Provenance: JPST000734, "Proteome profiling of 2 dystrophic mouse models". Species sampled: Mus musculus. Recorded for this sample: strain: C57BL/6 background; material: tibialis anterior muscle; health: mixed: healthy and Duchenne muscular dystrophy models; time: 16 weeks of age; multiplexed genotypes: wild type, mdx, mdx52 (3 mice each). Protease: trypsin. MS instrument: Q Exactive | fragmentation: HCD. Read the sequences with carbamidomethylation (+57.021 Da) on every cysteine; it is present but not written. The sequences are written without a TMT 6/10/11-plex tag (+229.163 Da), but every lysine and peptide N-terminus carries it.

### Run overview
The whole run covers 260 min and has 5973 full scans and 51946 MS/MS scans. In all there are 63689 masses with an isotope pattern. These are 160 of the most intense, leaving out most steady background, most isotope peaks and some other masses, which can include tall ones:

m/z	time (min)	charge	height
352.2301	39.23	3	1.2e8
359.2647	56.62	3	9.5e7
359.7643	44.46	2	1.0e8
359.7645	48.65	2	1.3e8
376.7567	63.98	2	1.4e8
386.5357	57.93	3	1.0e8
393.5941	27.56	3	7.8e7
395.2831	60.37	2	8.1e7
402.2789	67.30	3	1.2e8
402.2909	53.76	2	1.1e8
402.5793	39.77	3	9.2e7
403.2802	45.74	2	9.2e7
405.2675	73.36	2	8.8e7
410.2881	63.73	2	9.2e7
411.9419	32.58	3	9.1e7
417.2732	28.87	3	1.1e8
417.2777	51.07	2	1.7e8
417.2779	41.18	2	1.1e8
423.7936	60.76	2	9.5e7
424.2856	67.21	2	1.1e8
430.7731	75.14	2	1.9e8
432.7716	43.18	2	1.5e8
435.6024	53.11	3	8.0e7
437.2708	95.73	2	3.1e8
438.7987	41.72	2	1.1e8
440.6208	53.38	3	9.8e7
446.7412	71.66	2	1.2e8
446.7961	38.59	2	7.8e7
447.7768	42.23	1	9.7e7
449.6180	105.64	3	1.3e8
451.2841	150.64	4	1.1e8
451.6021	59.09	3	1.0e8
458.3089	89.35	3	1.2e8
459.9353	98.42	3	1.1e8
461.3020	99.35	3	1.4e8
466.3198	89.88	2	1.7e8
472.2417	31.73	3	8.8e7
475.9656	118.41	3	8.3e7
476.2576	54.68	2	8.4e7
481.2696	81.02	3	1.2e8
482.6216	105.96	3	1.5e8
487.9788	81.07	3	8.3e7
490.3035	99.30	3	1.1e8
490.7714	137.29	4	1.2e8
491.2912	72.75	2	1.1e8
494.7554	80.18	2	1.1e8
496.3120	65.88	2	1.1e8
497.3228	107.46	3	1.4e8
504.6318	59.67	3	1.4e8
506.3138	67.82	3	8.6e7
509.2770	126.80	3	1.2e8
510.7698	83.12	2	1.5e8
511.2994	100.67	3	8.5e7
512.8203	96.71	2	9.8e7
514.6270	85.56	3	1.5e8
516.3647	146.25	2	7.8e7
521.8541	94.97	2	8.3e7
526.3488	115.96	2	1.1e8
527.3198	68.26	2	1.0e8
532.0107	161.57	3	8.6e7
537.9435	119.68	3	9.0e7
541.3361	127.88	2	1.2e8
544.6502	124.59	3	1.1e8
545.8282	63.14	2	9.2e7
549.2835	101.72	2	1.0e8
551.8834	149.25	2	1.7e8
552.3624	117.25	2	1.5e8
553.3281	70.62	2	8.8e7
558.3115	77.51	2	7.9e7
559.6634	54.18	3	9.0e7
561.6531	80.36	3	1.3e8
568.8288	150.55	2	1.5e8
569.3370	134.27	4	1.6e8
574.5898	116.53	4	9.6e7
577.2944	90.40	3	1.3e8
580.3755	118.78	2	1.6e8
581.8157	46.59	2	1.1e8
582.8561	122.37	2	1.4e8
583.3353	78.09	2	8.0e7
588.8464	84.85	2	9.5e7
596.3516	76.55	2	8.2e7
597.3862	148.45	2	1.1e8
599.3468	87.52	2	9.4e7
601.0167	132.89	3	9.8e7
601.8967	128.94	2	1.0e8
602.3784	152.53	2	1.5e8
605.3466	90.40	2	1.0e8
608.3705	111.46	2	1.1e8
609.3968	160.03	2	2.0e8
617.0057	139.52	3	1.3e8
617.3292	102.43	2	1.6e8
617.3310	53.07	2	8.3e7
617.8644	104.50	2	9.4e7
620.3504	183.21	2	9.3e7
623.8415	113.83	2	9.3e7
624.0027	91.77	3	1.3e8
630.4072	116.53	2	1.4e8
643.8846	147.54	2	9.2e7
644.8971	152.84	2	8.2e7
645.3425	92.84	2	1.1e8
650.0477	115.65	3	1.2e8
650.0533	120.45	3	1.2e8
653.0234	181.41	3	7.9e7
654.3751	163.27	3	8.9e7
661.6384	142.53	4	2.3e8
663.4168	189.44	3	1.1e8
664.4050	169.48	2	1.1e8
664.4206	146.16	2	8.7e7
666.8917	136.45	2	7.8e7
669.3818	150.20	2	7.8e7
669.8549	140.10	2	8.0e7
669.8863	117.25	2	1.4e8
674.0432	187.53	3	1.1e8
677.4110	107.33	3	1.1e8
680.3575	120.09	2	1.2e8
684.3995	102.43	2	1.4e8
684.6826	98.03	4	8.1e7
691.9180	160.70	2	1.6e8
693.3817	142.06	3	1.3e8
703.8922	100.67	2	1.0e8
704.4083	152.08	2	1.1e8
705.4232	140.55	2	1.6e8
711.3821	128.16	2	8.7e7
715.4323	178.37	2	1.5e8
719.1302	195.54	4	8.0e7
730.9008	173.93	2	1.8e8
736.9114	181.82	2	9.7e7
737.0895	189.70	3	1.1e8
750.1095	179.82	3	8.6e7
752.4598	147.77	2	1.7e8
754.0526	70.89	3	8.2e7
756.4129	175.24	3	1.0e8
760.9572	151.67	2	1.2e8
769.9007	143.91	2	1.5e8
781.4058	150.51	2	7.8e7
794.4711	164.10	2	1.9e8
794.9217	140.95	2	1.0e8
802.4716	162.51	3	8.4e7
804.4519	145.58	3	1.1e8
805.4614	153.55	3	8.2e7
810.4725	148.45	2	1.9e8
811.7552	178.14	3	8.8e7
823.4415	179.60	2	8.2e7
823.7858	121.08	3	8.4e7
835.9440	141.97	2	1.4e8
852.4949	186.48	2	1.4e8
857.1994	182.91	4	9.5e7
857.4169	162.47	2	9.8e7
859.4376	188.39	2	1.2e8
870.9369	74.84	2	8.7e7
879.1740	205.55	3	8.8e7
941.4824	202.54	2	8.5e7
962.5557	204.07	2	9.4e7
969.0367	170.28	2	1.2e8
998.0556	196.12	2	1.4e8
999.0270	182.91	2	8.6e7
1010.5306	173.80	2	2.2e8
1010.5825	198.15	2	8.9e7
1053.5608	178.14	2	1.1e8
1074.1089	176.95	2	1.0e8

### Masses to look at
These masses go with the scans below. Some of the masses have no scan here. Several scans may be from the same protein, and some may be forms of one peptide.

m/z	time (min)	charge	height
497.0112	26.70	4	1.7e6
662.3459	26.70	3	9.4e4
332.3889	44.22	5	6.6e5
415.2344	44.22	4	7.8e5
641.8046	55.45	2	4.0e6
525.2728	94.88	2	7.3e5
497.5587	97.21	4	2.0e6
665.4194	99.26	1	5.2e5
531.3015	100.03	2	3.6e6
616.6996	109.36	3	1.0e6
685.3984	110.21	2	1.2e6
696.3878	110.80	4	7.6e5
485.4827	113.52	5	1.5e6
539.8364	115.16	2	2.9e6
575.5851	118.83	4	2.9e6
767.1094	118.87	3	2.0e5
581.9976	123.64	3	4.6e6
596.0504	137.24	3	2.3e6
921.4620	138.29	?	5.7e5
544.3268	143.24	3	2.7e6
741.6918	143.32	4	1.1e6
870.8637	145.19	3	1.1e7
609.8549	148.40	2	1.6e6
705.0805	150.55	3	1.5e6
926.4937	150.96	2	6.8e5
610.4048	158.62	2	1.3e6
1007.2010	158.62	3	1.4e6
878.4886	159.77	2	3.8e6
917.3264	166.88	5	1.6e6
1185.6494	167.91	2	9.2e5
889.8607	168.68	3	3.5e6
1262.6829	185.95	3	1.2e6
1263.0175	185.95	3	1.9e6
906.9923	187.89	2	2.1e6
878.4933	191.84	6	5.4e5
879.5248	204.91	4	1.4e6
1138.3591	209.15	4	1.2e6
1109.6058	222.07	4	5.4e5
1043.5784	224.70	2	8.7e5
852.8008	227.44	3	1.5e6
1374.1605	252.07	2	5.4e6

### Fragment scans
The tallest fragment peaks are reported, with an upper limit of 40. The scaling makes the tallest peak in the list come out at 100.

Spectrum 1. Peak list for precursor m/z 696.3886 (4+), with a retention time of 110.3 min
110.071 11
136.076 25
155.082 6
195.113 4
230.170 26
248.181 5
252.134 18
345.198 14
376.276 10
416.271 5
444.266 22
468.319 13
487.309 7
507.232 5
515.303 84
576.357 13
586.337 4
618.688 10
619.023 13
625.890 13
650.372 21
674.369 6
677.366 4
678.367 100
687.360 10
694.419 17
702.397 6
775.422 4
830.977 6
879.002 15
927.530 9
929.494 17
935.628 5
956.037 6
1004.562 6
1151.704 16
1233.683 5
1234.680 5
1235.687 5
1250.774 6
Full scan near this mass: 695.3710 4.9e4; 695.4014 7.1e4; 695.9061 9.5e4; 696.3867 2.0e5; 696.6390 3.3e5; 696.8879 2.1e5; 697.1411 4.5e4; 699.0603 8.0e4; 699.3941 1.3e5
Identified fragments: 110.071 = Imm-H, 136.076 = Imm-Y, 155.082 = int(PG), 195.113 = int(PP), 230.170 = intact tag, 252.134 = int(PPG), 345.198 = b1, 376.276 = y1, 416.271 = a2, 444.266 = b2, 468.319 = y4++, 487.309 = a3, 507.232 = int(PSNAH), 515.303 = b3, 576.357 = y6++, 586.337 = y12+++, 618.688 = y13+++, 619.023 = y13+++ 13C, 625.890 = y7++, 650.372 = a4, 678.367 = b4, 694.419 = y8++, 702.397 = y16+++, 775.422 = b5, 879.002 = y12++, 927.530 = y13++, 929.494 = b7, 935.628 = y4, 956.037 = y14++, 1004.562 = y15++, 1151.704 = y6, 1250.774 = y7
Likeliest peptide: DVAYPPGPPSNAHVTDTTKK
Estimated confidence: confident
Protein: Titin (Ttn, A2ASS6)

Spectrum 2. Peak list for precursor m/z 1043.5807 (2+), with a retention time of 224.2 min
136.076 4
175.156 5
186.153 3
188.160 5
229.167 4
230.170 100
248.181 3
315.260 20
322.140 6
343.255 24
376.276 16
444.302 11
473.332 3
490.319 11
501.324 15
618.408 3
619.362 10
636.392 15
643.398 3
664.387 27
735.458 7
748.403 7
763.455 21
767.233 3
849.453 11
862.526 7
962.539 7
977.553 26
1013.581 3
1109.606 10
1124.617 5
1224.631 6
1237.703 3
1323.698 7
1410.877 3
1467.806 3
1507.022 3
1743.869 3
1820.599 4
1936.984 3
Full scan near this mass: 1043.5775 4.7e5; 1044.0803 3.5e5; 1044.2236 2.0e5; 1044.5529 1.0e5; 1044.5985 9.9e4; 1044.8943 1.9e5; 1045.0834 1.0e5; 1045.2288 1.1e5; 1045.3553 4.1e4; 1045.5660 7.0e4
Identified fragments: 136.076 = Imm-Y, 230.170 = intact tag, 315.260 = a1, 322.140 = int(TGY), 343.255 = b1, 376.276 = y1, 444.302 = b2, 473.332 = a3, 490.319 = y2, 501.324 = b3, 619.362 = y3, 636.392 = a4, 664.387 = b4, 735.458 = a5, 748.403 = y4, 763.455 = b5, 849.453 = y5, 862.526 = b6, 962.539 = y6, 977.553 = b7, 1109.606 = y7, 1124.617 = b8, 1224.631 = y8, 1237.703 = b9, 1323.698 = y9, 1467.806 = b11
Likeliest peptide: ITGYVVDFLTEENK
Estimated confidence: confident
Protein: Titin (Ttn, A2ASS6)

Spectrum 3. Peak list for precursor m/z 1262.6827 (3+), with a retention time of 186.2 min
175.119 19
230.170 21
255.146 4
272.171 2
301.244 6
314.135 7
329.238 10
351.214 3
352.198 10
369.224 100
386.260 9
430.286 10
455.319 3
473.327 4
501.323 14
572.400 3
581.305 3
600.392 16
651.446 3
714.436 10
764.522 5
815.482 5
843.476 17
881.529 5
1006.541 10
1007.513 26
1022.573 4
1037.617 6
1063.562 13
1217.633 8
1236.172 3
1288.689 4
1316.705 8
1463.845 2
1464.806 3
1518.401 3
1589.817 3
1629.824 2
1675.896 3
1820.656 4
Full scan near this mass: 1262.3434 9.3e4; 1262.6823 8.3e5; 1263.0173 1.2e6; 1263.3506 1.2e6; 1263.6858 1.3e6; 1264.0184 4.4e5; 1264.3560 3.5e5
Identified fragments: 175.119 = y1, 230.170 = intact tag, 255.146 = y2-NH3, 272.171 = y2, 301.244 = a1, 314.135 = int(PTD), 329.238 = b1, 351.214 = y3-H2O, 352.198 = y3-NH3, 369.224 = y3, 430.286 = b2, 455.319 = int(PK), 473.327 = a3, 501.323 = b3, 572.400 = a4, 581.305 = y5, 600.392 = b4, 651.446 = int(PKPV), 714.436 = b5, 764.522 = int(PKPVL), 815.482 = a6, 843.476 = b6, 881.529 = int(PTDIPK), 1006.541 = b7, 1007.513 = y9, 1022.573 = y17++, 1063.562 = b8, 1217.633 = b10, 1316.705 = b11, 1589.817 = y15, 1629.824 = b14
Likeliest peptide: VTAVNEYGPGVPTDIPKPVLASDPLSEPDPPR
Estimated confidence: confident
Protein: Titin (Ttn, A2ASS6)

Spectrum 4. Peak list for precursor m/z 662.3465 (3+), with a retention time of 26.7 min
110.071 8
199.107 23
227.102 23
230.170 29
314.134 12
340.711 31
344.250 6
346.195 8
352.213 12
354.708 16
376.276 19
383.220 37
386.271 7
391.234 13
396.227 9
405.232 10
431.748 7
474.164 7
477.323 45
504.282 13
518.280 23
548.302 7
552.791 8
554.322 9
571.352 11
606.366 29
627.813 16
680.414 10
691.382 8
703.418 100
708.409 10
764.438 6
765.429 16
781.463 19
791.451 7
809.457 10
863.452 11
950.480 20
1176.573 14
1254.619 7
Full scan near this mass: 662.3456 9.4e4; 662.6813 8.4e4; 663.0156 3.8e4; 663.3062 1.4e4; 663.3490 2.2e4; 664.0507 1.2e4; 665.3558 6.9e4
Identified fragments: 110.071 = Imm-H, 199.107 = int(TP), 227.102 = int(PE), 230.170 = intact tag, 314.134 = int(PES), 346.195 = b4-NH3++, 352.213 = y4++, 354.708 = b4++, 376.276 = y1, 386.271 = b1, 396.227 = b5-H2O++, 405.232 = b5++, 474.164 = int(PESC), 477.323 = y2, 518.280 = b7++, 552.791 = b8-H2O++, 554.322 = b3-NH3, 571.352 = b3, 606.366 = y3, 680.414 = a4, 691.382 = b4-NH3, 703.418 = y4, 708.409 = b4, 781.463 = a5, 791.451 = b5-H2O, 809.457 = b5, 863.452 = y5, 950.480 = y6, 1176.573 = y8
Likeliest peptide: RANHTPESCPETK
Estimated confidence: confident
Protein: Titin (Ttn, A2ASS6)

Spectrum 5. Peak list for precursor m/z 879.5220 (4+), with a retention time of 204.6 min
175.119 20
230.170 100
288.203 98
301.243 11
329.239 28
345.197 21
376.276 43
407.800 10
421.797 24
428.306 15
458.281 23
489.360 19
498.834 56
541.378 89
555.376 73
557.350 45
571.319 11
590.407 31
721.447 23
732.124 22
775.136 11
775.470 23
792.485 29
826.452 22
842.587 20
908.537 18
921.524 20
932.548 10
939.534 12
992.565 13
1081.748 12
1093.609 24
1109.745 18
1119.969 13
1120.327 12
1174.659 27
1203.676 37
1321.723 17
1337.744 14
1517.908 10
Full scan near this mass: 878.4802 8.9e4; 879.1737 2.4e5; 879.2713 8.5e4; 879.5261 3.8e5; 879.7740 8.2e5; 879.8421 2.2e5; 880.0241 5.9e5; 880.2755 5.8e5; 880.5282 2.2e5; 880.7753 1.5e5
Identified fragments: 230.170 = intact tag, 301.243 = a1, 329.239 = b1, 376.276 = y1, 421.797 = b4++, 428.306 = b2, 489.360 = y2, 498.834 = b6++, 555.376 = b7++, 590.407 = y3, 721.447 = y4, 732.124 = b15+++, 775.136 = b16+++, 775.470 = b16+++ 13C, 792.485 = y5, 842.587 = b4, 908.537 = b20+++, 921.524 = y6, 992.565 = y7, 1081.748 = a7, 1093.609 = y8, 1109.745 = b7, 1203.676 = y18++, 1321.723 = y10
Likeliest peptide: VVGKPGIPTGPIKFDEVTAEAMTLK
Estimated confidence: confident
Protein: Titin (Ttn, A2ASS6)
Likely co-fragmented peptide: DIVPGDIVEVAVGDKVPADIR/3 at m/z 879.17, with 175.119 = y1, 288.203 = y2, 458.281 = b2, 557.350 = b3, 571.319 = y5, 826.452 = b6, 939.534 = b7, 1337.744 = b11

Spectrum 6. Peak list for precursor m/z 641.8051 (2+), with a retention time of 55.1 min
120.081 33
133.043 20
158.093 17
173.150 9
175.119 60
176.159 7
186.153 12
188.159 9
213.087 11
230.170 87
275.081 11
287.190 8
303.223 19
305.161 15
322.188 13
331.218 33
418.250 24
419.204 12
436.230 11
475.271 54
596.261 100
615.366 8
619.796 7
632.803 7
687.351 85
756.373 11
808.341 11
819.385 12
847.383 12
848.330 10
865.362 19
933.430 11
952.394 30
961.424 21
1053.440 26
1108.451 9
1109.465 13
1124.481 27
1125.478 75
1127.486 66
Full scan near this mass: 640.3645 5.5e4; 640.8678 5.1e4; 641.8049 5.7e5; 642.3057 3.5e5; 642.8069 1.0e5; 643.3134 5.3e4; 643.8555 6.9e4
Identified fragments: 120.081 = Imm-F, 133.043 = Imm-C(cam), 158.093 = y1-NH3, 175.119 = y1, 213.087 = int(PD), 230.170 = intact tag, 275.081 = int(CN), 303.223 = a1, 305.161 = y2-NH3, 322.188 = y2, 331.218 = b1, 418.250 = b2, 419.204 = y3-NH3, 436.230 = y3, 475.271 = b3, 596.261 = y4, 632.803 = precursor-H2O++, 687.351 = b5, 808.341 = y6, 819.385 = a6, 847.383 = b6, 848.330 = y7-NH3, 865.362 = y7, 933.430 = a7, 952.394 = y8, 961.424 = b7
Likeliest peptide: TSGPDCNFR
Estimated confidence: confident
Protein: Titin (Ttn, A2ASS6)

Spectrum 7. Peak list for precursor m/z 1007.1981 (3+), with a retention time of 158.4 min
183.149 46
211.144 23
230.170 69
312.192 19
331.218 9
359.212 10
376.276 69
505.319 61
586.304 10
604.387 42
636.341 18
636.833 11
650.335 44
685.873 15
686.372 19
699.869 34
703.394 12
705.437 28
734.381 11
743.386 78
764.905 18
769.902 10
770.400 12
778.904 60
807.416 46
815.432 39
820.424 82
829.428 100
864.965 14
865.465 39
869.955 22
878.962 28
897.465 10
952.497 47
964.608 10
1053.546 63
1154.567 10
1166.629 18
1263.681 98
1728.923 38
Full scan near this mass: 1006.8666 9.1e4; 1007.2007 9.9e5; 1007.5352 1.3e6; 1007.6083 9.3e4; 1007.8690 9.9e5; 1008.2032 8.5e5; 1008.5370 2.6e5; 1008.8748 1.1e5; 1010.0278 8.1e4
Identified fragments: 183.149 = int(PI-CO), 211.144 = int(PI), 230.170 = intact tag, 312.192 = int(PIT), 331.218 = a1, 359.212 = b1, 376.276 = y1, 505.319 = y2, 586.304 = b8++, 604.387 = y3, 650.335 = b9++, 686.372 = b4-NH3, 699.869 = b10++, 703.394 = b4, 705.437 = y4, 734.381 = b11-H2O++, 743.386 = b11++, 769.902 = b12-H2O++, 770.400 = b12-H2O++ 13C, 778.904 = b12++, 820.424 = b13-H2O++, 829.428 = b13++, 865.465 = y5, 869.955 = b14-H2O++, 878.962 = b14++, 897.465 = b6-NH3, 952.497 = y6, 1053.546 = y7, 1166.629 = y8, 1263.681 = y9
Likeliest peptide: ETSRPNWAQVSATVPITSCTVEK
Estimated confidence: confident
Protein: Titin (Ttn, A2ASS6)

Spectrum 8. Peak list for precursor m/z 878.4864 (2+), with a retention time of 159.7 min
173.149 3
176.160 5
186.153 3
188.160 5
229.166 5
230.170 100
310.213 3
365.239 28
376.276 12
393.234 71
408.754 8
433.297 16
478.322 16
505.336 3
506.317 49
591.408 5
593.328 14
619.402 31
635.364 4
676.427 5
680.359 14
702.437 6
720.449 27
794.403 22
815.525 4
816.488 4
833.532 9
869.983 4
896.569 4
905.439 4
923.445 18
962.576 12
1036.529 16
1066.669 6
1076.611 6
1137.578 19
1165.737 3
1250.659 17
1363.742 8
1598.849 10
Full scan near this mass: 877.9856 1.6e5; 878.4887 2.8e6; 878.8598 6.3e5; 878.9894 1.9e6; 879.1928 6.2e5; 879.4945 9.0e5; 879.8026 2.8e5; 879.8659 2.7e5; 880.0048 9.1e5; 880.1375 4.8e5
Identified fragments: 230.170 = intact tag, 365.239 = a1, 376.276 = y1, 393.234 = b1, 433.297 = y2, 478.322 = a2, 506.317 = b2, 591.408 = a3, 593.328 = y3, 619.402 = b3, 680.359 = y4, 702.437 = b4-H2O, 720.449 = b4, 794.403 = y5, 815.525 = b5-H2O, 833.532 = b5, 869.983 = precursor-NH3++, 905.439 = y6-H2O, 923.445 = y6, 962.576 = b6, 1036.529 = y7, 1076.611 = b7, 1137.578 = y8, 1250.659 = y9, 1363.742 = y10
Likeliest peptide: YILTLENSCGK
Estimated confidence: confident
Protein: Titin (Ttn, A2ASS6)

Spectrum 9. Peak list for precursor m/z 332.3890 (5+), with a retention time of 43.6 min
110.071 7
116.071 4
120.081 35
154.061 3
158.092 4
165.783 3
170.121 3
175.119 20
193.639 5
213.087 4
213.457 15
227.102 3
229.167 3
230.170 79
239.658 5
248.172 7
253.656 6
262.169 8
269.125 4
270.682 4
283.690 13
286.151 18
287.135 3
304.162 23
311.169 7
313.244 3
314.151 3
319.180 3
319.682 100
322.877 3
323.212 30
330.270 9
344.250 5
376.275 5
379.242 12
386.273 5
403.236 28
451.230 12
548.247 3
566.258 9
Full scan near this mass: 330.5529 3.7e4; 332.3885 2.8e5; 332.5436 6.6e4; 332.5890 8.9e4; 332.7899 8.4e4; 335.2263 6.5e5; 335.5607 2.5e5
Identified fragments: 110.071 = Imm-H, 120.081 = Imm-F, 158.092 = y1-NH3, 175.119 = y1, 193.639 = b1++, 213.087 = int(PD), 213.457 = b3+++, 230.170 = intact tag, 253.656 = b2-NH3++, 262.169 = b2++, 286.151 = y2-H2O, 287.135 = y2-NH3, 304.162 = y2, 311.169 = b3-NH3++, 319.682 = b3++, 386.273 = b1, 403.236 = b6+++, 451.230 = y3, 548.247 = y4-H2O, 566.258 = y4
Likeliest peptide: RHDKPDFER
Estimated confidence: confident
Protein: Titin (Ttn, A2ASS6)

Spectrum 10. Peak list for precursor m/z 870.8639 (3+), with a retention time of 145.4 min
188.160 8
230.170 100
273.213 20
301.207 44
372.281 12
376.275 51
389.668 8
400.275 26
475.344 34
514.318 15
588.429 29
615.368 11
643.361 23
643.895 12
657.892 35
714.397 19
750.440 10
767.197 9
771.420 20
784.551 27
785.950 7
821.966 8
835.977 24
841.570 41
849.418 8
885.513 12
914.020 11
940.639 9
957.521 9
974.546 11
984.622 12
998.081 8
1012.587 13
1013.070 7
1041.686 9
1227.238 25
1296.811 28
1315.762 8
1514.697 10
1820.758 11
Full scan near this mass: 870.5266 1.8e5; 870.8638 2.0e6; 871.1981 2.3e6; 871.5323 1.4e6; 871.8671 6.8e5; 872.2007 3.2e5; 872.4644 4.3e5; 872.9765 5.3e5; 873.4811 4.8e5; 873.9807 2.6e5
Identified fragments: 230.170 = intact tag, 273.213 = a1, 301.207 = b1, 372.281 = a2, 376.275 = y1, 400.275 = b2, 475.344 = y2, 514.318 = b3, 588.429 = y3, 615.368 = a4, 643.361 = b4, 657.892 = b9++, 714.397 = b5, 771.420 = b6, 784.551 = y5, 835.977 = b13++, 841.570 = y6, 885.513 = b14++, 914.020 = b15++, 940.639 = y7, 957.521 = b8, 984.622 = y16++, 1041.686 = y8, 1296.811 = y11
Likeliest peptide: AVNEAGVSKPSATVGPVIVK
Estimated confidence: confident
Protein: Titin (Ttn, A2ASS6)

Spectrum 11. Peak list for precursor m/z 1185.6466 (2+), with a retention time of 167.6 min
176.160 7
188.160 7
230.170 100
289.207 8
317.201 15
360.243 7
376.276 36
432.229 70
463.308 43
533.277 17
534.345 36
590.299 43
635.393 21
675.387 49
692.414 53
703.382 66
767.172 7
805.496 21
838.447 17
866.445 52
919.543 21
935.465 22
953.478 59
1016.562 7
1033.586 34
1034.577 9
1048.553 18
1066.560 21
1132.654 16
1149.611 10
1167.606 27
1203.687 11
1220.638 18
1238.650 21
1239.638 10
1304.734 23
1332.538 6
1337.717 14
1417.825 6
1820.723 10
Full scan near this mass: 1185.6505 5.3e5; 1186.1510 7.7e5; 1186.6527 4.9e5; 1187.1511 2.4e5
Identified fragments: 230.170 = intact tag, 289.207 = a1, 317.201 = b1, 376.276 = y1, 432.229 = b2, 463.308 = y2, 533.277 = b3, 534.345 = y3, 590.299 = b4, 635.393 = y4, 675.387 = y5-NH3, 692.414 = y5, 703.382 = b5, 805.496 = y6, 838.447 = a6, 866.445 = b6, 919.543 = y7, 935.465 = b7-H2O, 953.478 = b7, 1016.562 = y8-NH3, 1033.586 = y8, 1034.577 = y8 13C, 1048.553 = b8-H2O, 1066.560 = b8, 1132.654 = y9, 1149.611 = b9-H2O, 1167.606 = b9, 1203.687 = y10, 1220.638 = b10-H2O, 1238.650 = b10, 1239.638 = b10 13C, 1304.734 = y11, 1337.717 = b11, 1417.825 = y12
Likeliest peptide: SDTGLYSITAVNNLGTASK
Estimated confidence: confident
Protein: Titin (Ttn, A2ASS6)

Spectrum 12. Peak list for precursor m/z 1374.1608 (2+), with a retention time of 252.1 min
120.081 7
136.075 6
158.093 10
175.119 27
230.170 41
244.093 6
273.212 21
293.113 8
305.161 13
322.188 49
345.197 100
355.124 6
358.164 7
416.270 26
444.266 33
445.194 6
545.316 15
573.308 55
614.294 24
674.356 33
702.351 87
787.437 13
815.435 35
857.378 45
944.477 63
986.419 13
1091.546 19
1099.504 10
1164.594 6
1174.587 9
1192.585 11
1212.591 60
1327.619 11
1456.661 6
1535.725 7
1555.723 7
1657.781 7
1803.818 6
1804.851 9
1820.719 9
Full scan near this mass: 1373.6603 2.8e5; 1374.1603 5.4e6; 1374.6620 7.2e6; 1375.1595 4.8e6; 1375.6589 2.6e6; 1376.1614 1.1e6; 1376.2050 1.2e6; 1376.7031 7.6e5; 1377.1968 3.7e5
Identified fragments: 120.081 = Imm-F, 136.075 = Imm-Y, 158.093 = y1-NH3, 175.119 = y1, 230.170 = intact tag, 244.093 = int(EGG), 293.113 = int(EY), 305.161 = y2-NH3, 322.188 = y2, 345.197 = b1, 358.164 = int(VEE), 416.270 = a2, 444.266 = b2, 445.194 = int(TVED), 545.316 = a3, 573.308 = b3, 614.294 = y4, 674.356 = a4, 702.351 = b4, 787.437 = a5, 815.435 = b5, 857.378 = y7, 944.477 = b6, 986.419 = y8, 1091.546 = b7, 1099.504 = y9, 1164.594 = a8, 1174.587 = b8-H2O, 1192.585 = b8, 1212.591 = y10, 1327.619 = y11, 1456.661 = y12, 1535.725 = b11, 1555.723 = y13
Likeliest peptide: DVEELEFTVEDLIEGGEYEFR
Estimated confidence: confident
Protein: Titin (Ttn, A2ASS6)

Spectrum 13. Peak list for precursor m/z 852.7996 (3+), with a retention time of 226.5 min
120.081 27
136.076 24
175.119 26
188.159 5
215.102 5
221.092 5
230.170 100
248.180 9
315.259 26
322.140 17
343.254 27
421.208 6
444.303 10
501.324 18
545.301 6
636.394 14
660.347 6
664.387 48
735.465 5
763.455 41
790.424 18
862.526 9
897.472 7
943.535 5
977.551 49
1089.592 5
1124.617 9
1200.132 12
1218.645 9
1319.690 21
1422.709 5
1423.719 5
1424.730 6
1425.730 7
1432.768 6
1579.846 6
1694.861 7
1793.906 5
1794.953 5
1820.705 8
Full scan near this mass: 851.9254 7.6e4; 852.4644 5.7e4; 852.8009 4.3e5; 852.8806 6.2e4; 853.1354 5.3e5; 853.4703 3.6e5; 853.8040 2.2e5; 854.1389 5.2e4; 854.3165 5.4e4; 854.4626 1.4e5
Against scan 2, this peptide measures about 470.23 Da heavier. The peaks in common include that scan's b1, b2, b3, b4, b5, b6, b7 and b8. Moved by the same mass: that scan's y3 to 1089.592 (y6 here), y4 to 1218.645 (y7 here), y5 to 1319.690 (y8 here), y6 to 1432.768 (y9 here), y7 to 1579.846 (y10 here).
Identified fragments: 120.081 = Imm-F, 136.076 = Imm-Y, 175.119 = y1, 215.102 = int(VD), 221.092 = int(GY), 230.170 = intact tag, 315.259 = a1, 322.140 = int(TGY), 343.254 = b1, 421.208 = int(TGYV), 444.303 = b2, 501.324 = b3, 545.301 = y6++, 636.394 = a4, 660.347 = y8++, 664.387 = b4, 735.465 = a5, 763.455 = b5, 790.424 = y10++, 862.526 = b6, 897.472 = y12++, 943.535 = y5-NH3, 977.551 = b7, 1089.592 = y6, 1124.617 = b8, 1218.645 = y7, 1319.690 = y8, 1432.768 = y9, 1579.846 = y10, 1694.861 = y11
Likeliest peptide: ITGYVVDFLTEENKWQR
Estimated confidence: confident
Protein: Titin (Ttn, A2ASS6)

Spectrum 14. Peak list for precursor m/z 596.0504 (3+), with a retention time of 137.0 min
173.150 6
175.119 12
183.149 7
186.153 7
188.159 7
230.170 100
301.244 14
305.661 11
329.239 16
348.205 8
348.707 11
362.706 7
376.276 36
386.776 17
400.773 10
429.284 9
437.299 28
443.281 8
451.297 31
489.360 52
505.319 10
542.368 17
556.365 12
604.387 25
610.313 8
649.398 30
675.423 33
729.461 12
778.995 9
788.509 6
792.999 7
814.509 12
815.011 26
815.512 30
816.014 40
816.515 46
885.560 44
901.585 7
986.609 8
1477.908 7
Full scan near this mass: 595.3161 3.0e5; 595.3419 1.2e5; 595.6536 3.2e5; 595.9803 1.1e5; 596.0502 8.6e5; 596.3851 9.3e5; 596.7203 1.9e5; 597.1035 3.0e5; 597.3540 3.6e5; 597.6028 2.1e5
Identified fragments: 230.170 = intact tag, 301.244 = a1, 329.239 = b1, 376.276 = y1, 400.773 = b3++, 443.281 = b2, 451.297 = b4++, 489.360 = y2, 556.365 = b6++, 604.387 = y3, 649.398 = b8++, 675.423 = y4, 729.461 = y9++, 788.509 = y5, 885.560 = y6, 901.585 = b4, 986.609 = y7
Likeliest peptide: VNKTPIADLK
Estimated confidence: confident
Protein: Titin (Ttn, A2ASS6)

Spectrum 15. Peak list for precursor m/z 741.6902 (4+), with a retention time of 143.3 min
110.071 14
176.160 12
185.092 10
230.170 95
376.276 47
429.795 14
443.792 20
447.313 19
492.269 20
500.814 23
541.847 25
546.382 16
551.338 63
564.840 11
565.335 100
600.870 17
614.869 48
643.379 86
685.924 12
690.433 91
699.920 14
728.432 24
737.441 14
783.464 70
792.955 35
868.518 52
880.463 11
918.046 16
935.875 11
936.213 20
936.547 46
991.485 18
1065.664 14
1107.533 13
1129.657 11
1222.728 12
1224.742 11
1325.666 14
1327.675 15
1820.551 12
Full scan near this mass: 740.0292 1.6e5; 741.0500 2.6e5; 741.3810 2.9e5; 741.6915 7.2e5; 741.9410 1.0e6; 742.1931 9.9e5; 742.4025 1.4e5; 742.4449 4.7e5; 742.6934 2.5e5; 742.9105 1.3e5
Identified fragments: 185.092 = int(PS), 230.170 = intact tag, 376.276 = y1, 443.792 = b4++, 447.313 = y2, 500.814 = b5++, 541.847 = y8++, 546.382 = y3, 565.335 = b6++, 614.869 = b7++, 643.379 = b8++, 690.433 = y11++, 699.920 = b9++, 728.432 = b10++, 737.441 = precursor-NH3++++, 783.464 = y13++, 792.955 = b11++, 868.518 = y15++, 918.046 = y16++, 1065.664 = y8-NH3, 1129.657 = b6
Likeliest peptide: VKAENEVGIGEPSLPSRPVVAK
Estimated confidence: confident
Protein: Titin (Ttn, A2ASS6)

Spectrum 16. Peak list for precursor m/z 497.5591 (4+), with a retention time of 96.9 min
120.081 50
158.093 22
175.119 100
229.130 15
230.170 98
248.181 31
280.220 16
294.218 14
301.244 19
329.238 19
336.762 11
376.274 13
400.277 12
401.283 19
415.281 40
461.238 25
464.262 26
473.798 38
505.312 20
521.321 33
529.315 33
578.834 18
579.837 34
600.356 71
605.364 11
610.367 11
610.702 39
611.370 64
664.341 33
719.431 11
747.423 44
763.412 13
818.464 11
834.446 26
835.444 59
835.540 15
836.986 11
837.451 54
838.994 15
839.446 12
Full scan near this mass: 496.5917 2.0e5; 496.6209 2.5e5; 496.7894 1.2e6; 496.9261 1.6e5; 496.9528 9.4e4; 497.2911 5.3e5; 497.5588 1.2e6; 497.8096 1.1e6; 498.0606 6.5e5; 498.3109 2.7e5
Identified fragments: 158.093 = y1-NH3, 175.119 = y1, 230.170 = intact tag, 294.218 = b1++, 415.281 = b3++, 473.798 = y6++, 505.312 = b7+++, 521.321 = b5++, 578.834 = b6++, 579.837 = y8++
Likeliest peptide: KLEPN[Deamidated]DKVVTR
Estimated confidence: confident
Protein: Titin (Ttn, A2ASS6)

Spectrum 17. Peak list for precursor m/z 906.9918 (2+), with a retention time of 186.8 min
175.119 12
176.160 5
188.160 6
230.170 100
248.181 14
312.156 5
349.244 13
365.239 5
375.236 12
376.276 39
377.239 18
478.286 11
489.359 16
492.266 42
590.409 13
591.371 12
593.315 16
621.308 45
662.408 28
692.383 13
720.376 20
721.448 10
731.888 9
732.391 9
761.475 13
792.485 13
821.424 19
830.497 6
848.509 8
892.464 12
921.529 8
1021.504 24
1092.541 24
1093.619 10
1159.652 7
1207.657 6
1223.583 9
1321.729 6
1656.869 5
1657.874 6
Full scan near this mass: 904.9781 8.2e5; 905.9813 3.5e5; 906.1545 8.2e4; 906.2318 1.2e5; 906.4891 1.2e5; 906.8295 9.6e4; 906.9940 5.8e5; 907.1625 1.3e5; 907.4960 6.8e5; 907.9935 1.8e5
Relative to scan 5, this peptide measures about 1702.09 Da lighter. Shared peaks include scan 5's y1, y2, y3, y4, y5, y6, y8 and y10.
Identified fragments: 230.170 = intact tag, 349.244 = a1, 376.276 = y1, 377.239 = b1, 489.359 = y2, 492.266 = b2, 590.409 = y3, 593.315 = a3, 621.308 = b3, 692.383 = a4, 720.376 = b4, 721.448 = y4, 792.485 = y5, 821.424 = b5, 892.464 = b6, 921.529 = y6, 1021.504 = b7, 1092.541 = b8, 1093.619 = y8, 1223.583 = b9, 1321.729 = y10
Likeliest peptide: FDEVTAEAMTLK
Estimated confidence: confident
Protein: Titin (Ttn, A2ASS6)

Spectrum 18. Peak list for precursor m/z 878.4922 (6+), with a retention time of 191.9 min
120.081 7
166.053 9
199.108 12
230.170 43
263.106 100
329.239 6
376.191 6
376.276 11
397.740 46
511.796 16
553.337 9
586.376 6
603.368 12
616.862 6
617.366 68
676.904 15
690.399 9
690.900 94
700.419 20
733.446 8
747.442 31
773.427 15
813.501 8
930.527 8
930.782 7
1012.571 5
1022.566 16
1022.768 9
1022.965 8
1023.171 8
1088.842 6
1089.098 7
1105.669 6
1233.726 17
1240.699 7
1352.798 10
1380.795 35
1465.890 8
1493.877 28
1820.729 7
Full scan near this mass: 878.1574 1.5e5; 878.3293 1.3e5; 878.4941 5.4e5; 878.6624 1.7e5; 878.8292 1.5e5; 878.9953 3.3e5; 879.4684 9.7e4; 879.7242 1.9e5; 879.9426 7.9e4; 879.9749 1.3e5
Identified fragments: 120.081 = Imm-F, 230.170 = intact tag, 329.239 = b1, 376.191 = int(LDF), 376.276 = y1, 397.740 = y4++, 511.796 = y6++, 586.376 = b4, 700.419 = b5, 773.427 = y11++, 813.501 = b6
Likeliest peptide: VSAVNIVGQGKPSFCTKPITCKDELAPPTLDLDFRDK at M+3
Estimated confidence: possible
Next best: VSAVNIVGQ[Deamidated]GKPSFCTKPITCKDELAPPTLDLDFRDK at M+2 [unlikely]
Protein: Titin (Ttn, A2ASS6), if the peptide is right

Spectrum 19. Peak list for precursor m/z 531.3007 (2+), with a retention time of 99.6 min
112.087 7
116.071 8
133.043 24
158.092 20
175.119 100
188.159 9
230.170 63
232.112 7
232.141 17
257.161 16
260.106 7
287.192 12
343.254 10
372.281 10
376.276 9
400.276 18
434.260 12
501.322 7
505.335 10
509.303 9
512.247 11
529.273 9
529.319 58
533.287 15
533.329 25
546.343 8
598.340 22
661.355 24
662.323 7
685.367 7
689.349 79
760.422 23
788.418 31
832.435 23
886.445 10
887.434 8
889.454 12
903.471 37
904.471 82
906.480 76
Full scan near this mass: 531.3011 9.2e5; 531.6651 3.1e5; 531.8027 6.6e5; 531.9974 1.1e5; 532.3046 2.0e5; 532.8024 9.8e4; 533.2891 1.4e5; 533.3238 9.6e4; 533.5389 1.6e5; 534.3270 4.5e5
Identified fragments: 112.087 = Imm-R-NH3, 133.043 = Imm-C(cam), 158.092 = y1-NH3, 175.119 = y1, 230.170 = intact tag, 257.161 = y2-NH3, 287.192 = b1, 372.281 = a2, 400.276 = b2, 501.322 = a3, 529.319 = b3, 533.287 = y4, 661.355 = a4, 662.323 = y5, 689.349 = b4, 760.422 = a5, 788.418 = b5
Likeliest peptide: GLECVVR
Estimated confidence: confident
Protein: Titin (Ttn, A2ASS6)

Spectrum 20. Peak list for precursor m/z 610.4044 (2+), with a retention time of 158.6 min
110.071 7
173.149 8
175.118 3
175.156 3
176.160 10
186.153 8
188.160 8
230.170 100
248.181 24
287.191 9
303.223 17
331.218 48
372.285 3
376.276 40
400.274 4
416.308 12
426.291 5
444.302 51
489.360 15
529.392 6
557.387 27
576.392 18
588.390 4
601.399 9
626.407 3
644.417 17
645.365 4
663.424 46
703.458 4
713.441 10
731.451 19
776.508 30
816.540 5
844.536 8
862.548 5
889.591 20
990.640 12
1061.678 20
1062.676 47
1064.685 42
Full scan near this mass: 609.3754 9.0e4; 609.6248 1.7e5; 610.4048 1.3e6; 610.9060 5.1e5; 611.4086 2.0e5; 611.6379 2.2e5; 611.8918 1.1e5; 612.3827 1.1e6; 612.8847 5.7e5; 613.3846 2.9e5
Identified fragments: 230.170 = intact tag, 303.223 = a1, 331.218 = b1, 376.276 = y1, 416.308 = a2, 426.291 = b2-H2O, 444.302 = b2, 489.360 = y2, 529.392 = a3, 557.387 = b3, 576.392 = y3, 601.399 = precursor-H2O++, 626.407 = b4-H2O, 644.417 = b4, 663.424 = y4, 703.458 = a5, 713.441 = b5-H2O, 731.451 = b5, 776.508 = y5, 816.540 = a6, 844.536 = b6, 889.591 = y6
Likeliest peptide: TLLSSLK
Estimated confidence: confident
Protein: Titin (Ttn, A2ASS6)

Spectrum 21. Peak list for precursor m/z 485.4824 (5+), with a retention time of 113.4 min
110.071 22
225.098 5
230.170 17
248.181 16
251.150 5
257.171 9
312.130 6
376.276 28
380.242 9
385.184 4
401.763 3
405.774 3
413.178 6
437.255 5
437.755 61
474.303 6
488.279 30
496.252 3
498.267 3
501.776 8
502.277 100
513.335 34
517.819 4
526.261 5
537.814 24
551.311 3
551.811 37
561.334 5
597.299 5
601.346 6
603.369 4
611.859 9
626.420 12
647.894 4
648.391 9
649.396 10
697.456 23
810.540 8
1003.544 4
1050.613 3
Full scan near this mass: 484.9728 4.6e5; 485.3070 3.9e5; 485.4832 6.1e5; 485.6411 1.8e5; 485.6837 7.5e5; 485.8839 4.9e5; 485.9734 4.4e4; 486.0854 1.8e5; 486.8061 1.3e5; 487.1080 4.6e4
Identified fragments: 110.071 = Imm-H, 225.098 = int(SH), 230.170 = intact tag, 251.150 = int(HL), 257.171 = y2++, 312.130 = int(SSH), 376.276 = y1, 380.242 = b3++, 405.774 = y5++, 413.178 = int(TSSH), 437.755 = b4++, 474.303 = y6++, 502.277 = b5++, 513.335 = y2, 517.819 = y7++, 551.811 = b6++, 561.334 = y8++, 601.346 = b7++, 611.859 = y9++, 626.420 = y3, 697.456 = y4, 810.540 = y5, 1003.544 = b5
Likeliest peptide: KGDDEVVTSSHLAIHK
Estimated confidence: confident
Protein: Titin (Ttn, A2ASS6)

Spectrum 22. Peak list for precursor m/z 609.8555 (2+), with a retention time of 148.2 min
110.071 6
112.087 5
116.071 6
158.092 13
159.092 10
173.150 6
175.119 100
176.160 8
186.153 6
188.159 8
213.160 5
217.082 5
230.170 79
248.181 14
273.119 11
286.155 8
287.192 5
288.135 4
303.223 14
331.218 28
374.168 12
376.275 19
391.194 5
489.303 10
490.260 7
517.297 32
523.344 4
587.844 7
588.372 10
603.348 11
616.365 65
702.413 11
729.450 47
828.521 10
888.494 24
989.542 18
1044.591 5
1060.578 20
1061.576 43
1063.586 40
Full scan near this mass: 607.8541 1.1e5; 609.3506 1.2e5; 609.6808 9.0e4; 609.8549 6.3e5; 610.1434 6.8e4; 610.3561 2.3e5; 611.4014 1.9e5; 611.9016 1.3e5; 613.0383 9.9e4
Identified fragments: 112.087 = Imm-R-NH3, 158.092 = y1-NH3, 159.092 = Imm-W, 175.119 = y1, 213.160 = int(VL), 217.082 = int(TD), 230.170 = intact tag, 273.119 = y2-NH3, 286.155 = int(WV), 303.223 = a1, 331.218 = b1, 374.168 = y3-NH3, 391.194 = y3, 489.303 = a2, 490.260 = y4, 517.297 = b2, 588.372 = a3, 603.348 = y5, 616.365 = b3, 702.413 = y6, 729.450 = b4, 828.521 = b5, 888.494 = y7, 1044.591 = b7
Likeliest peptide: TWVLVTDR
Estimated confidence: confident
Protein: Titin (Ttn, A2ASS6)

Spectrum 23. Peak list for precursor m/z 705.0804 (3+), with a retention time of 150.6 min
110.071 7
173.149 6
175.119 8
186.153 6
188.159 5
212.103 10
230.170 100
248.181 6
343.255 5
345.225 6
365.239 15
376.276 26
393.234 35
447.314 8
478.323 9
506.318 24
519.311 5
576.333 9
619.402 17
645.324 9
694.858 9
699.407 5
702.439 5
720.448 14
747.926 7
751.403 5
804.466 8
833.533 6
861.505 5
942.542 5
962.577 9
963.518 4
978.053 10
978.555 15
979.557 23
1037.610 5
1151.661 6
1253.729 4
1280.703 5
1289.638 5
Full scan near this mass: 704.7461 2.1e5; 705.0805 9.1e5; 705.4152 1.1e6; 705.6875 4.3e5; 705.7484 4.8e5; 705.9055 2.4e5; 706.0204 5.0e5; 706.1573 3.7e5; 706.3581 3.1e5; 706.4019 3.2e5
Against scan 8, this peptide measures about 357.26 Da heavier. Recurring here: scan 8's b1, b2, b3, b4, b5, b6 and y1. Shifted by that mass: that scan's y4 to 1037.610 (y5 here), y5 to 1151.661 (y6 here), y6 to 1280.703 (y7 here).
Identified fragments: 230.170 = intact tag, 365.239 = a1, 376.276 = y1, 393.234 = b1, 478.323 = a2, 506.318 = b2, 519.311 = y5++, 576.333 = y6++, 619.402 = b3, 699.407 = precursor-NH3+++, 702.439 = b4-H2O, 720.448 = b4, 747.926 = y9++, 804.466 = y10++, 833.533 = b5, 962.577 = b6, 1037.610 = y5, 1151.661 = y6, 1280.703 = y7
Likeliest peptide: YILTLENSCGKK
Estimated confidence: confident
Protein: Titin (Ttn, A2ASS6)

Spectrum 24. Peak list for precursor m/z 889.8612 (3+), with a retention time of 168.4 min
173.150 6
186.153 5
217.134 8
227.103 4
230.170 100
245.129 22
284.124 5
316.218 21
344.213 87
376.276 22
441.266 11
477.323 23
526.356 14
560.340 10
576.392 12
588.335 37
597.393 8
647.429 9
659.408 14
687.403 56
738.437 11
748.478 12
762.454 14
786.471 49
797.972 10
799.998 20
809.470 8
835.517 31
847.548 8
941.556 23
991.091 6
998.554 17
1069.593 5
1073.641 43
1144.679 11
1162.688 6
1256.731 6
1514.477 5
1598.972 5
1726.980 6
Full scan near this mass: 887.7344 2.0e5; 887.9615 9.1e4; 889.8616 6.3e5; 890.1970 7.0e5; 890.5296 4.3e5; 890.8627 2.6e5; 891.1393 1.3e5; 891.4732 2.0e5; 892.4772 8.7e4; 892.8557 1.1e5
Identified fragments: 217.134 = int(PF-CO), 227.103 = int(PE), 230.170 = intact tag, 245.129 = int(PF), 284.124 = int(PDA), 316.218 = a1, 344.213 = b1, 376.276 = y1, 441.266 = b2, 477.323 = y2, 526.356 = int(APK), 560.340 = a3, 576.392 = y3, 588.335 = b3, 597.393 = int(APKA), 647.429 = y4, 659.408 = a4, 687.403 = b4, 738.437 = int(PDAPK), 748.478 = y5, 762.454 = b10++, 786.471 = b5, 797.972 = b11++, 799.998 = y11++, 809.470 = int(PDAPKA), 835.517 = y12++, 847.548 = y6, 941.556 = y14++, 991.091 = y15++, 998.554 = b7, 1069.593 = b8, 1073.641 = y8, 1144.679 = y9, 1162.688 = y18++
Likeliest peptide: NPFVVPDAPKAPEVTAVTK
Estimated confidence: confident
Protein: Titin (Ttn, A2ASS6)

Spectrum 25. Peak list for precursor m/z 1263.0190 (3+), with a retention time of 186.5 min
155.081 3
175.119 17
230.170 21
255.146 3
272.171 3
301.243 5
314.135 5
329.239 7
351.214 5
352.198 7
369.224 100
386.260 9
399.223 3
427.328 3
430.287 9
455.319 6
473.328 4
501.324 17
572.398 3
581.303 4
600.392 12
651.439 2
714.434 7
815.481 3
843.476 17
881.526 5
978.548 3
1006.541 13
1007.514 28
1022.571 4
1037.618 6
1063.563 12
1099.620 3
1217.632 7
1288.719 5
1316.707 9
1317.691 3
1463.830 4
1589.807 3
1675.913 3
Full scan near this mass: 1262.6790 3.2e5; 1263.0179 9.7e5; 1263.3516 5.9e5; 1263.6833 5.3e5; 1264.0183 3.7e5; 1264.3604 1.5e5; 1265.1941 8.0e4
Identified fragments: 155.081 = int(GP), 175.119 = y1, 230.170 = intact tag, 255.146 = y2-NH3, 272.171 = y2, 301.243 = a1, 314.135 = int(PTD), 329.239 = b1, 351.214 = y3-H2O, 352.198 = y3-NH3, 369.224 = y3, 427.328 = int(PK-CO), 430.287 = b2, 455.319 = int(PK), 473.328 = a3, 501.324 = b3, 572.398 = a4, 581.303 = y5, 600.392 = b4, 651.439 = int(PKPV), 714.434 = b5, 815.481 = a6, 843.476 = b6, 881.526 = int(PTDIPK), 978.548 = a7, 1006.541 = b7, 1007.514 = y9, 1022.571 = y17++, 1063.563 = b8, 1217.632 = b10, 1288.719 = a11, 1316.707 = b11, 1317.691 = b11 13C, 1589.807 = y15
Likeliest peptide: VTAVNEYGPGVPTDIPKPVLASDPLSEPDPPR at M+1
Estimated confidence: probable
Protein: Titin (Ttn, A2ASS6)

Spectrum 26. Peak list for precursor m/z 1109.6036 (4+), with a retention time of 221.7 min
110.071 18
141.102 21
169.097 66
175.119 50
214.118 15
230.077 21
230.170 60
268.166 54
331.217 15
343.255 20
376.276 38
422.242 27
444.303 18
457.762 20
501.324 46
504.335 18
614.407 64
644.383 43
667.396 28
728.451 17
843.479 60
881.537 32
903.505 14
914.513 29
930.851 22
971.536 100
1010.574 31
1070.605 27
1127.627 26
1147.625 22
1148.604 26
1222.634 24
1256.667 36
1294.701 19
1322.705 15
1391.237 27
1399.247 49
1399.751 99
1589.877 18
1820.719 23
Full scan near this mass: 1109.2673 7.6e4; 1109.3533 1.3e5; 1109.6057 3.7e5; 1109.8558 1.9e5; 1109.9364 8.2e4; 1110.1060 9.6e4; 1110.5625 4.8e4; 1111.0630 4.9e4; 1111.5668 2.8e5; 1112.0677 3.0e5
Identified fragments: 141.102 = int(PA-CO), 169.097 = int(PA), 175.119 = y1, 214.118 = int(NV), 230.077 = int(ND), 230.170 = intact tag, 268.166 = int(PAV), 331.217 = y2, 343.255 = b1, 444.303 = y3, 501.324 = b3, 614.407 = b4, 644.383 = y5, 728.451 = b5, 843.479 = b6, 914.513 = b7, 971.536 = b8, 1070.605 = b9, 1127.627 = b10, 1148.604 = y9, 1256.667 = b11, 1399.247 = y22++, 1399.751 = y22++ 13C
Likeliest peptide: ISAINDAGVGEPAVIPNVEIVEKEVAPDFELDAELRR at M+2
Estimated confidence: possible
Next best: ISAINDAGVGEPAVIPN[Deamidated]VEIVEKEVAPDFELDAELRR at M+1 [unlikely]
Protein: Titin (Ttn, A2ASS6)

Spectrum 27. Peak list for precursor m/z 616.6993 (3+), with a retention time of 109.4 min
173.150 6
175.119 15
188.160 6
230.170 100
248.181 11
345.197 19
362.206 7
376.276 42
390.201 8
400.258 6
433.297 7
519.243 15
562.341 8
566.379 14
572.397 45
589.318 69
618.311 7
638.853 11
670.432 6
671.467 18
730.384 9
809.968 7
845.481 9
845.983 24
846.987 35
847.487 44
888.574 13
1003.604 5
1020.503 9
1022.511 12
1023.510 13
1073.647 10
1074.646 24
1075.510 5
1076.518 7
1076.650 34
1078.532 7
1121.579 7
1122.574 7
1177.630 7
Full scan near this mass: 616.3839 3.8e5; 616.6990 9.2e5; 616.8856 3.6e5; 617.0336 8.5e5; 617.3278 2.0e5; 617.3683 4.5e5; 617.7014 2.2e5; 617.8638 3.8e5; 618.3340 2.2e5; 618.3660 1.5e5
Identified fragments: 230.170 = intact tag, 362.206 = a1, 376.276 = y1, 390.201 = b1, 519.243 = b2, 572.397 = y3, 589.318 = b6++, 618.311 = b3, 638.853 = b7++, 671.467 = y4, 1177.630 = b6
Likeliest peptide: CEVSKDVPVK
Estimated confidence: confident
Protein: Titin (Ttn, A2ASS6)

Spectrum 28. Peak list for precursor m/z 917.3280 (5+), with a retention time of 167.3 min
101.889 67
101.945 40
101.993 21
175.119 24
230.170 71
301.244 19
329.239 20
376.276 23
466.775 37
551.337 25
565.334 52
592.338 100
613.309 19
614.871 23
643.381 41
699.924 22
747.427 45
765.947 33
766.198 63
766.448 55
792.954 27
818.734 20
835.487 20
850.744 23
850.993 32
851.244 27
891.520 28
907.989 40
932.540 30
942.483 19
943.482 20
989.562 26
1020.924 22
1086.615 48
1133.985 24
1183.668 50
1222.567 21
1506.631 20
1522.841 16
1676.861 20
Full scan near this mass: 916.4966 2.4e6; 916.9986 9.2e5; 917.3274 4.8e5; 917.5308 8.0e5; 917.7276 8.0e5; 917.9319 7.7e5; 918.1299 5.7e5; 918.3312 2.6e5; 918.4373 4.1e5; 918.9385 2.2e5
Compared with scan 15, the neutral mass is about 1618.87 Da heavier. The peaks in common include scan 15's b6++, b7++, b8++, b9++, b11++ and y1.
Identified fragments: 230.170 = intact tag, 301.244 = a1, 329.239 = b1, 376.276 = y1, 466.775 = y6++, 565.334 = b6++, 592.338 = y9++, 614.871 = b7++, 643.381 = b8++, 699.924 = b9++, 792.954 = b11++, 835.487 = y5, 932.540 = y6, 989.562 = y7, 1020.924 = b23+++, 1086.615 = y8, 1133.985 = b26+++, 1183.668 = y9, 1522.841 = y12
Likeliest peptide: VKAENEVGIGEPSLPSRPVVAKDPIEPPGPPTNFK
Estimated confidence: probable
Protein: Titin (Ttn, A2ASS6)

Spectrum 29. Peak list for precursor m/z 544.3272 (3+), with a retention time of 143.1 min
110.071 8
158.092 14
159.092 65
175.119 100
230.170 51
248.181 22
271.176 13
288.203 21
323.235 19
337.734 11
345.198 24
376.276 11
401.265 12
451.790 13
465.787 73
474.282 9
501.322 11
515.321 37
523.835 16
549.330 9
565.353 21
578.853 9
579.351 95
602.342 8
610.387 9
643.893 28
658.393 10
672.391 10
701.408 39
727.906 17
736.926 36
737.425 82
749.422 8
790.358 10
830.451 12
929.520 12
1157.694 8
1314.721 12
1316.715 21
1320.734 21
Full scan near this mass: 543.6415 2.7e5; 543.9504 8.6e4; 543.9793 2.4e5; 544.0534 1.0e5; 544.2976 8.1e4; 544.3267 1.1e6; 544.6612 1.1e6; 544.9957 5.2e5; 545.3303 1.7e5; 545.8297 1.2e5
Identified fragments: 158.092 = y1-NH3, 159.092 = Imm-W, 175.119 = y1, 230.170 = intact tag, 271.176 = y2-NH3, 288.203 = y2, 345.198 = b1, 401.265 = b3++, 465.787 = b4++, 474.282 = y3, 515.321 = b5++, 579.351 = b6++, 602.342 = y4, 643.893 = y8++, 672.391 = b7++, 701.408 = y5, 830.451 = y6, 929.520 = y7, 1157.694 = b6
Likeliest peptide: DKVEVQWLR
Estimated confidence: confident
Protein: Titin (Ttn, A2ASS6)

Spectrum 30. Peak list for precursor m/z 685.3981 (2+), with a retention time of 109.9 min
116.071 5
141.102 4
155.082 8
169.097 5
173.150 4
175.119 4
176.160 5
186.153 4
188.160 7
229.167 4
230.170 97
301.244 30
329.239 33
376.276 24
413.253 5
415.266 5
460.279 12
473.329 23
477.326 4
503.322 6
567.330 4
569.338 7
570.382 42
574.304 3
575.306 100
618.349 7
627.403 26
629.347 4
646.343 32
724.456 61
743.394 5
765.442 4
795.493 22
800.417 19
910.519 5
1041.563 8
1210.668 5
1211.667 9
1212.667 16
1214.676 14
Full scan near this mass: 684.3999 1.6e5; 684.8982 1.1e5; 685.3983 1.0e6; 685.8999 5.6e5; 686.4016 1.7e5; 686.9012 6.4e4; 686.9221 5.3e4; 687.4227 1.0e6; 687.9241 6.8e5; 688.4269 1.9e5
Identified fragments: 141.102 = int(AP-CO), 155.082 = int(PG), 169.097 = int(AP), 230.170 = intact tag, 301.244 = a1, 329.239 = b1, 376.276 = y1, 460.279 = b2, 473.329 = y2, 570.382 = y3, 575.306 = b3, 618.349 = a4, 627.403 = y4, 646.343 = b4, 724.456 = y5, 743.394 = b5, 795.493 = y6, 800.417 = b6, 910.519 = y7, 1041.563 = y8
Likeliest peptide: VMDAPGPPK
Estimated confidence: confident
Protein: Titin (Ttn, A2ASS6)

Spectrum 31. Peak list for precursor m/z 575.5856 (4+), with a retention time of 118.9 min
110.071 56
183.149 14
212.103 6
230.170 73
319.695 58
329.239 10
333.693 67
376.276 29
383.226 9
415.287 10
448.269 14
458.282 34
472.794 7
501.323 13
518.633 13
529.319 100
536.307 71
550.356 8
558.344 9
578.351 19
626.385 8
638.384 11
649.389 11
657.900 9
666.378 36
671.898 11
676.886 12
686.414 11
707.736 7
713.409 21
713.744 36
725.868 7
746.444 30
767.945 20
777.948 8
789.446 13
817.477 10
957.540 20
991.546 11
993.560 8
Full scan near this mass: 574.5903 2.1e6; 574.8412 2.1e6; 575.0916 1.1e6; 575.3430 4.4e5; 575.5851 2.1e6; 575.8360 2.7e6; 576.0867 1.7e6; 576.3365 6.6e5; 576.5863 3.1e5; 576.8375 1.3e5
Identified fragments: 110.071 = Imm-H, 212.103 = int(PN), 230.170 = intact tag, 329.239 = b1, 333.693 = b4++, 376.276 = y1, 383.226 = b5++, 415.287 = int(GK), 448.269 = b8+++, 458.282 = b2, 501.323 = a3, 518.633 = b10+++, 529.319 = b3, 536.307 = y2, 578.351 = int(YGK), 626.385 = int(GKPN), 638.384 = a4, 649.389 = y3, 657.900 = y7++, 666.378 = b4, 671.898 = b8++, 686.414 = y8++, 746.444 = y4, 767.945 = y9++, 817.477 = y10++, 957.540 = y6
Likeliest peptide: VEAHVYGKPNPICK
Estimated confidence: confident
Protein: Titin (Ttn, A2ASS6)

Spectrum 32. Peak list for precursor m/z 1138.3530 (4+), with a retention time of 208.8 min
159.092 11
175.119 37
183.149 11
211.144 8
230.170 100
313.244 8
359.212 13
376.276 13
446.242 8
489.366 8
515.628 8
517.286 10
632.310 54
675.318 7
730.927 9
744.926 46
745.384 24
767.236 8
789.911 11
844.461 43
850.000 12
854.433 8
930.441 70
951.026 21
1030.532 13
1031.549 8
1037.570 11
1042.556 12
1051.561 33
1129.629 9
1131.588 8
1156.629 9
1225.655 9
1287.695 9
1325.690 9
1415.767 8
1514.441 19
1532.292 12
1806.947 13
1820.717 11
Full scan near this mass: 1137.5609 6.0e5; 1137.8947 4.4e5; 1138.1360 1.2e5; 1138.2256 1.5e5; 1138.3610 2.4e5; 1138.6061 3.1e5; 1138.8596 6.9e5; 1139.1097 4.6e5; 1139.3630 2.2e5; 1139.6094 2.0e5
Identified fragments: 159.092 = Imm-W, 175.119 = y1, 183.149 = int(PL-CO), 211.144 = int(PL), 230.170 = intact tag, 359.212 = b1, 446.242 = b2, 517.286 = b3, 632.310 = b4, 675.318 = y5, 744.926 = b9++, 745.384 = b5, 789.911 = y11++, 844.461 = b6, 850.000 = b11++, 854.433 = y12++, 930.441 = y8, 951.026 = b13++, 1030.532 = b7, 1031.549 = b7 13C, 1042.556 = b16-H2O++, 1051.561 = b16++, 1131.588 = b8, 1156.629 = b18++, 1287.695 = y9, 1325.690 = y22++, 1415.767 = y10, 1806.947 = y13
Likeliest peptide: ESADLVWTKPLSDGGSPILGYVVEYQKPGTAQWDR
Estimated confidence: confident
Protein: Titin (Ttn, A2ASS6)

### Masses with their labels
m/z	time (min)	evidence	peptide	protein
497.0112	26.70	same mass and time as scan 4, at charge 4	RANHTPESCPETK	Ttn
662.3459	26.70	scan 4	RANHTPESCPETK	Ttn
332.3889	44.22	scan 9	RHDKPDFER	Ttn
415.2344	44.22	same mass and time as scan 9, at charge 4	RHDKPDFER	Ttn
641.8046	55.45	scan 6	TSGPDCNFR	Ttn
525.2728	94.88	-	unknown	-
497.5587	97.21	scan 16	KLEPN[Deamidated]DKVVTR	Ttn
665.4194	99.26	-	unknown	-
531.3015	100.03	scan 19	GLECVVR	Ttn
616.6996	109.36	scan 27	CEVSKDVPVK	Ttn
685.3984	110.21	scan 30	VMDAPGPPK	Ttn
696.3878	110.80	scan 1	DVAYPPGPPSNAHVTDTTKK	Ttn
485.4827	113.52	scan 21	KGDDEVVTSSHLAIHK	Ttn
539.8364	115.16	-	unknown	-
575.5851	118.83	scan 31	VEAHVYGKPNPICK	Ttn
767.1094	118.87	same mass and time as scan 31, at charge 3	VEAHVYGKPNPICK	Ttn
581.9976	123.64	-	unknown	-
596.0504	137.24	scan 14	VNKTPIADLK	Ttn
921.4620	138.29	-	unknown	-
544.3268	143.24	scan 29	DKVEVQWLR	Ttn
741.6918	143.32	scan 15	VKAENEVGIGEPSLPSRPVVAK	Ttn
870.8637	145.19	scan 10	AVNEAGVSKPSATVGPVIVK	Ttn
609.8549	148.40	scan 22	TWVLVTDR	Ttn
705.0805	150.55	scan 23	YILTLENSCGKK	Ttn
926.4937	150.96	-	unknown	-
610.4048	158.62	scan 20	TLLSSLK	Ttn
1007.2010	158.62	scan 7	ETSRPNWAQVSATVPITSCTVEK	Ttn
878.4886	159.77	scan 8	YILTLENSCGK	Ttn
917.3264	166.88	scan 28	VKAENEVGIGEPSLPSRPVVAKDPIEPPGPPTNFK	Ttn
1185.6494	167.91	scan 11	SDTGLYSITAVNNLGTASK	Ttn
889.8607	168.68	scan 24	NPFVVPDAPKAPEVTAVTK	Ttn
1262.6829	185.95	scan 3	VTAVNEYGPGVPTDIPKPVLASDPLSEPDPPR	Ttn
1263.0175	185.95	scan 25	VTAVNEYGPGVPTDIPKPVLASDPLSEPDPPR at M+1	Ttn
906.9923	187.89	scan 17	FDEVTAEAMTLK	Ttn
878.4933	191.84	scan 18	VSAVNIVGQGKPSFCTKPITCKDELAPPTLDLDFRDK at M+3 (only a guess)	Ttn, if the peptide is right
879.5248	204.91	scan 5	VVGKPGIPTGPIKFDEVTAEAMTLK	Ttn
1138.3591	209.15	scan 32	ESADLVWTKPLSDGGSPILGYVVEYQKPGTAQWDR	Ttn
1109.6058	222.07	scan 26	ISAINDAGVGEPAVIPNVEIVEKEVAPDFELDAELRR at M+2 (uncertain)	Ttn
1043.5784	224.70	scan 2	ITGYVVDFLTEENK	Ttn
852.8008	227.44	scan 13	ITGYVVDFLTEENKWQR	Ttn
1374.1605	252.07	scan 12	DVEELEFTVEDLIEGGEYEFR	Ttn

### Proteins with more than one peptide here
- Scans 1, 2, 3, 4, 5, 6, 7, 8, 9, 10, 11, 12, 13, 14, 15, 16, 17, 19, 20, 21, 22, 23, 24, 25, 26, 27, 28, 29, 30, 31 and 32: 30 peptides of Titin (Ttn, A2ASS6). These scans cover residues 13473-13482, 14023-14033, 14727-14735, 14924-14931, 16025-16033, 16743-16749, 17124-17132, 17697-17705, 17859-17879, 17882-17901, 17978-17996, 18950-18962, 19541-19550, 19607-19641, 20259-20293, 20561-20592, 20707-20720, 20723-20738, 21218-21240, 21553-21564, 21704-21720, 21861-21885, 22457-22476, 22537-22573, 22808-22814 and 24521-24539 of its 35213 residues. Scan 18 may belong here too.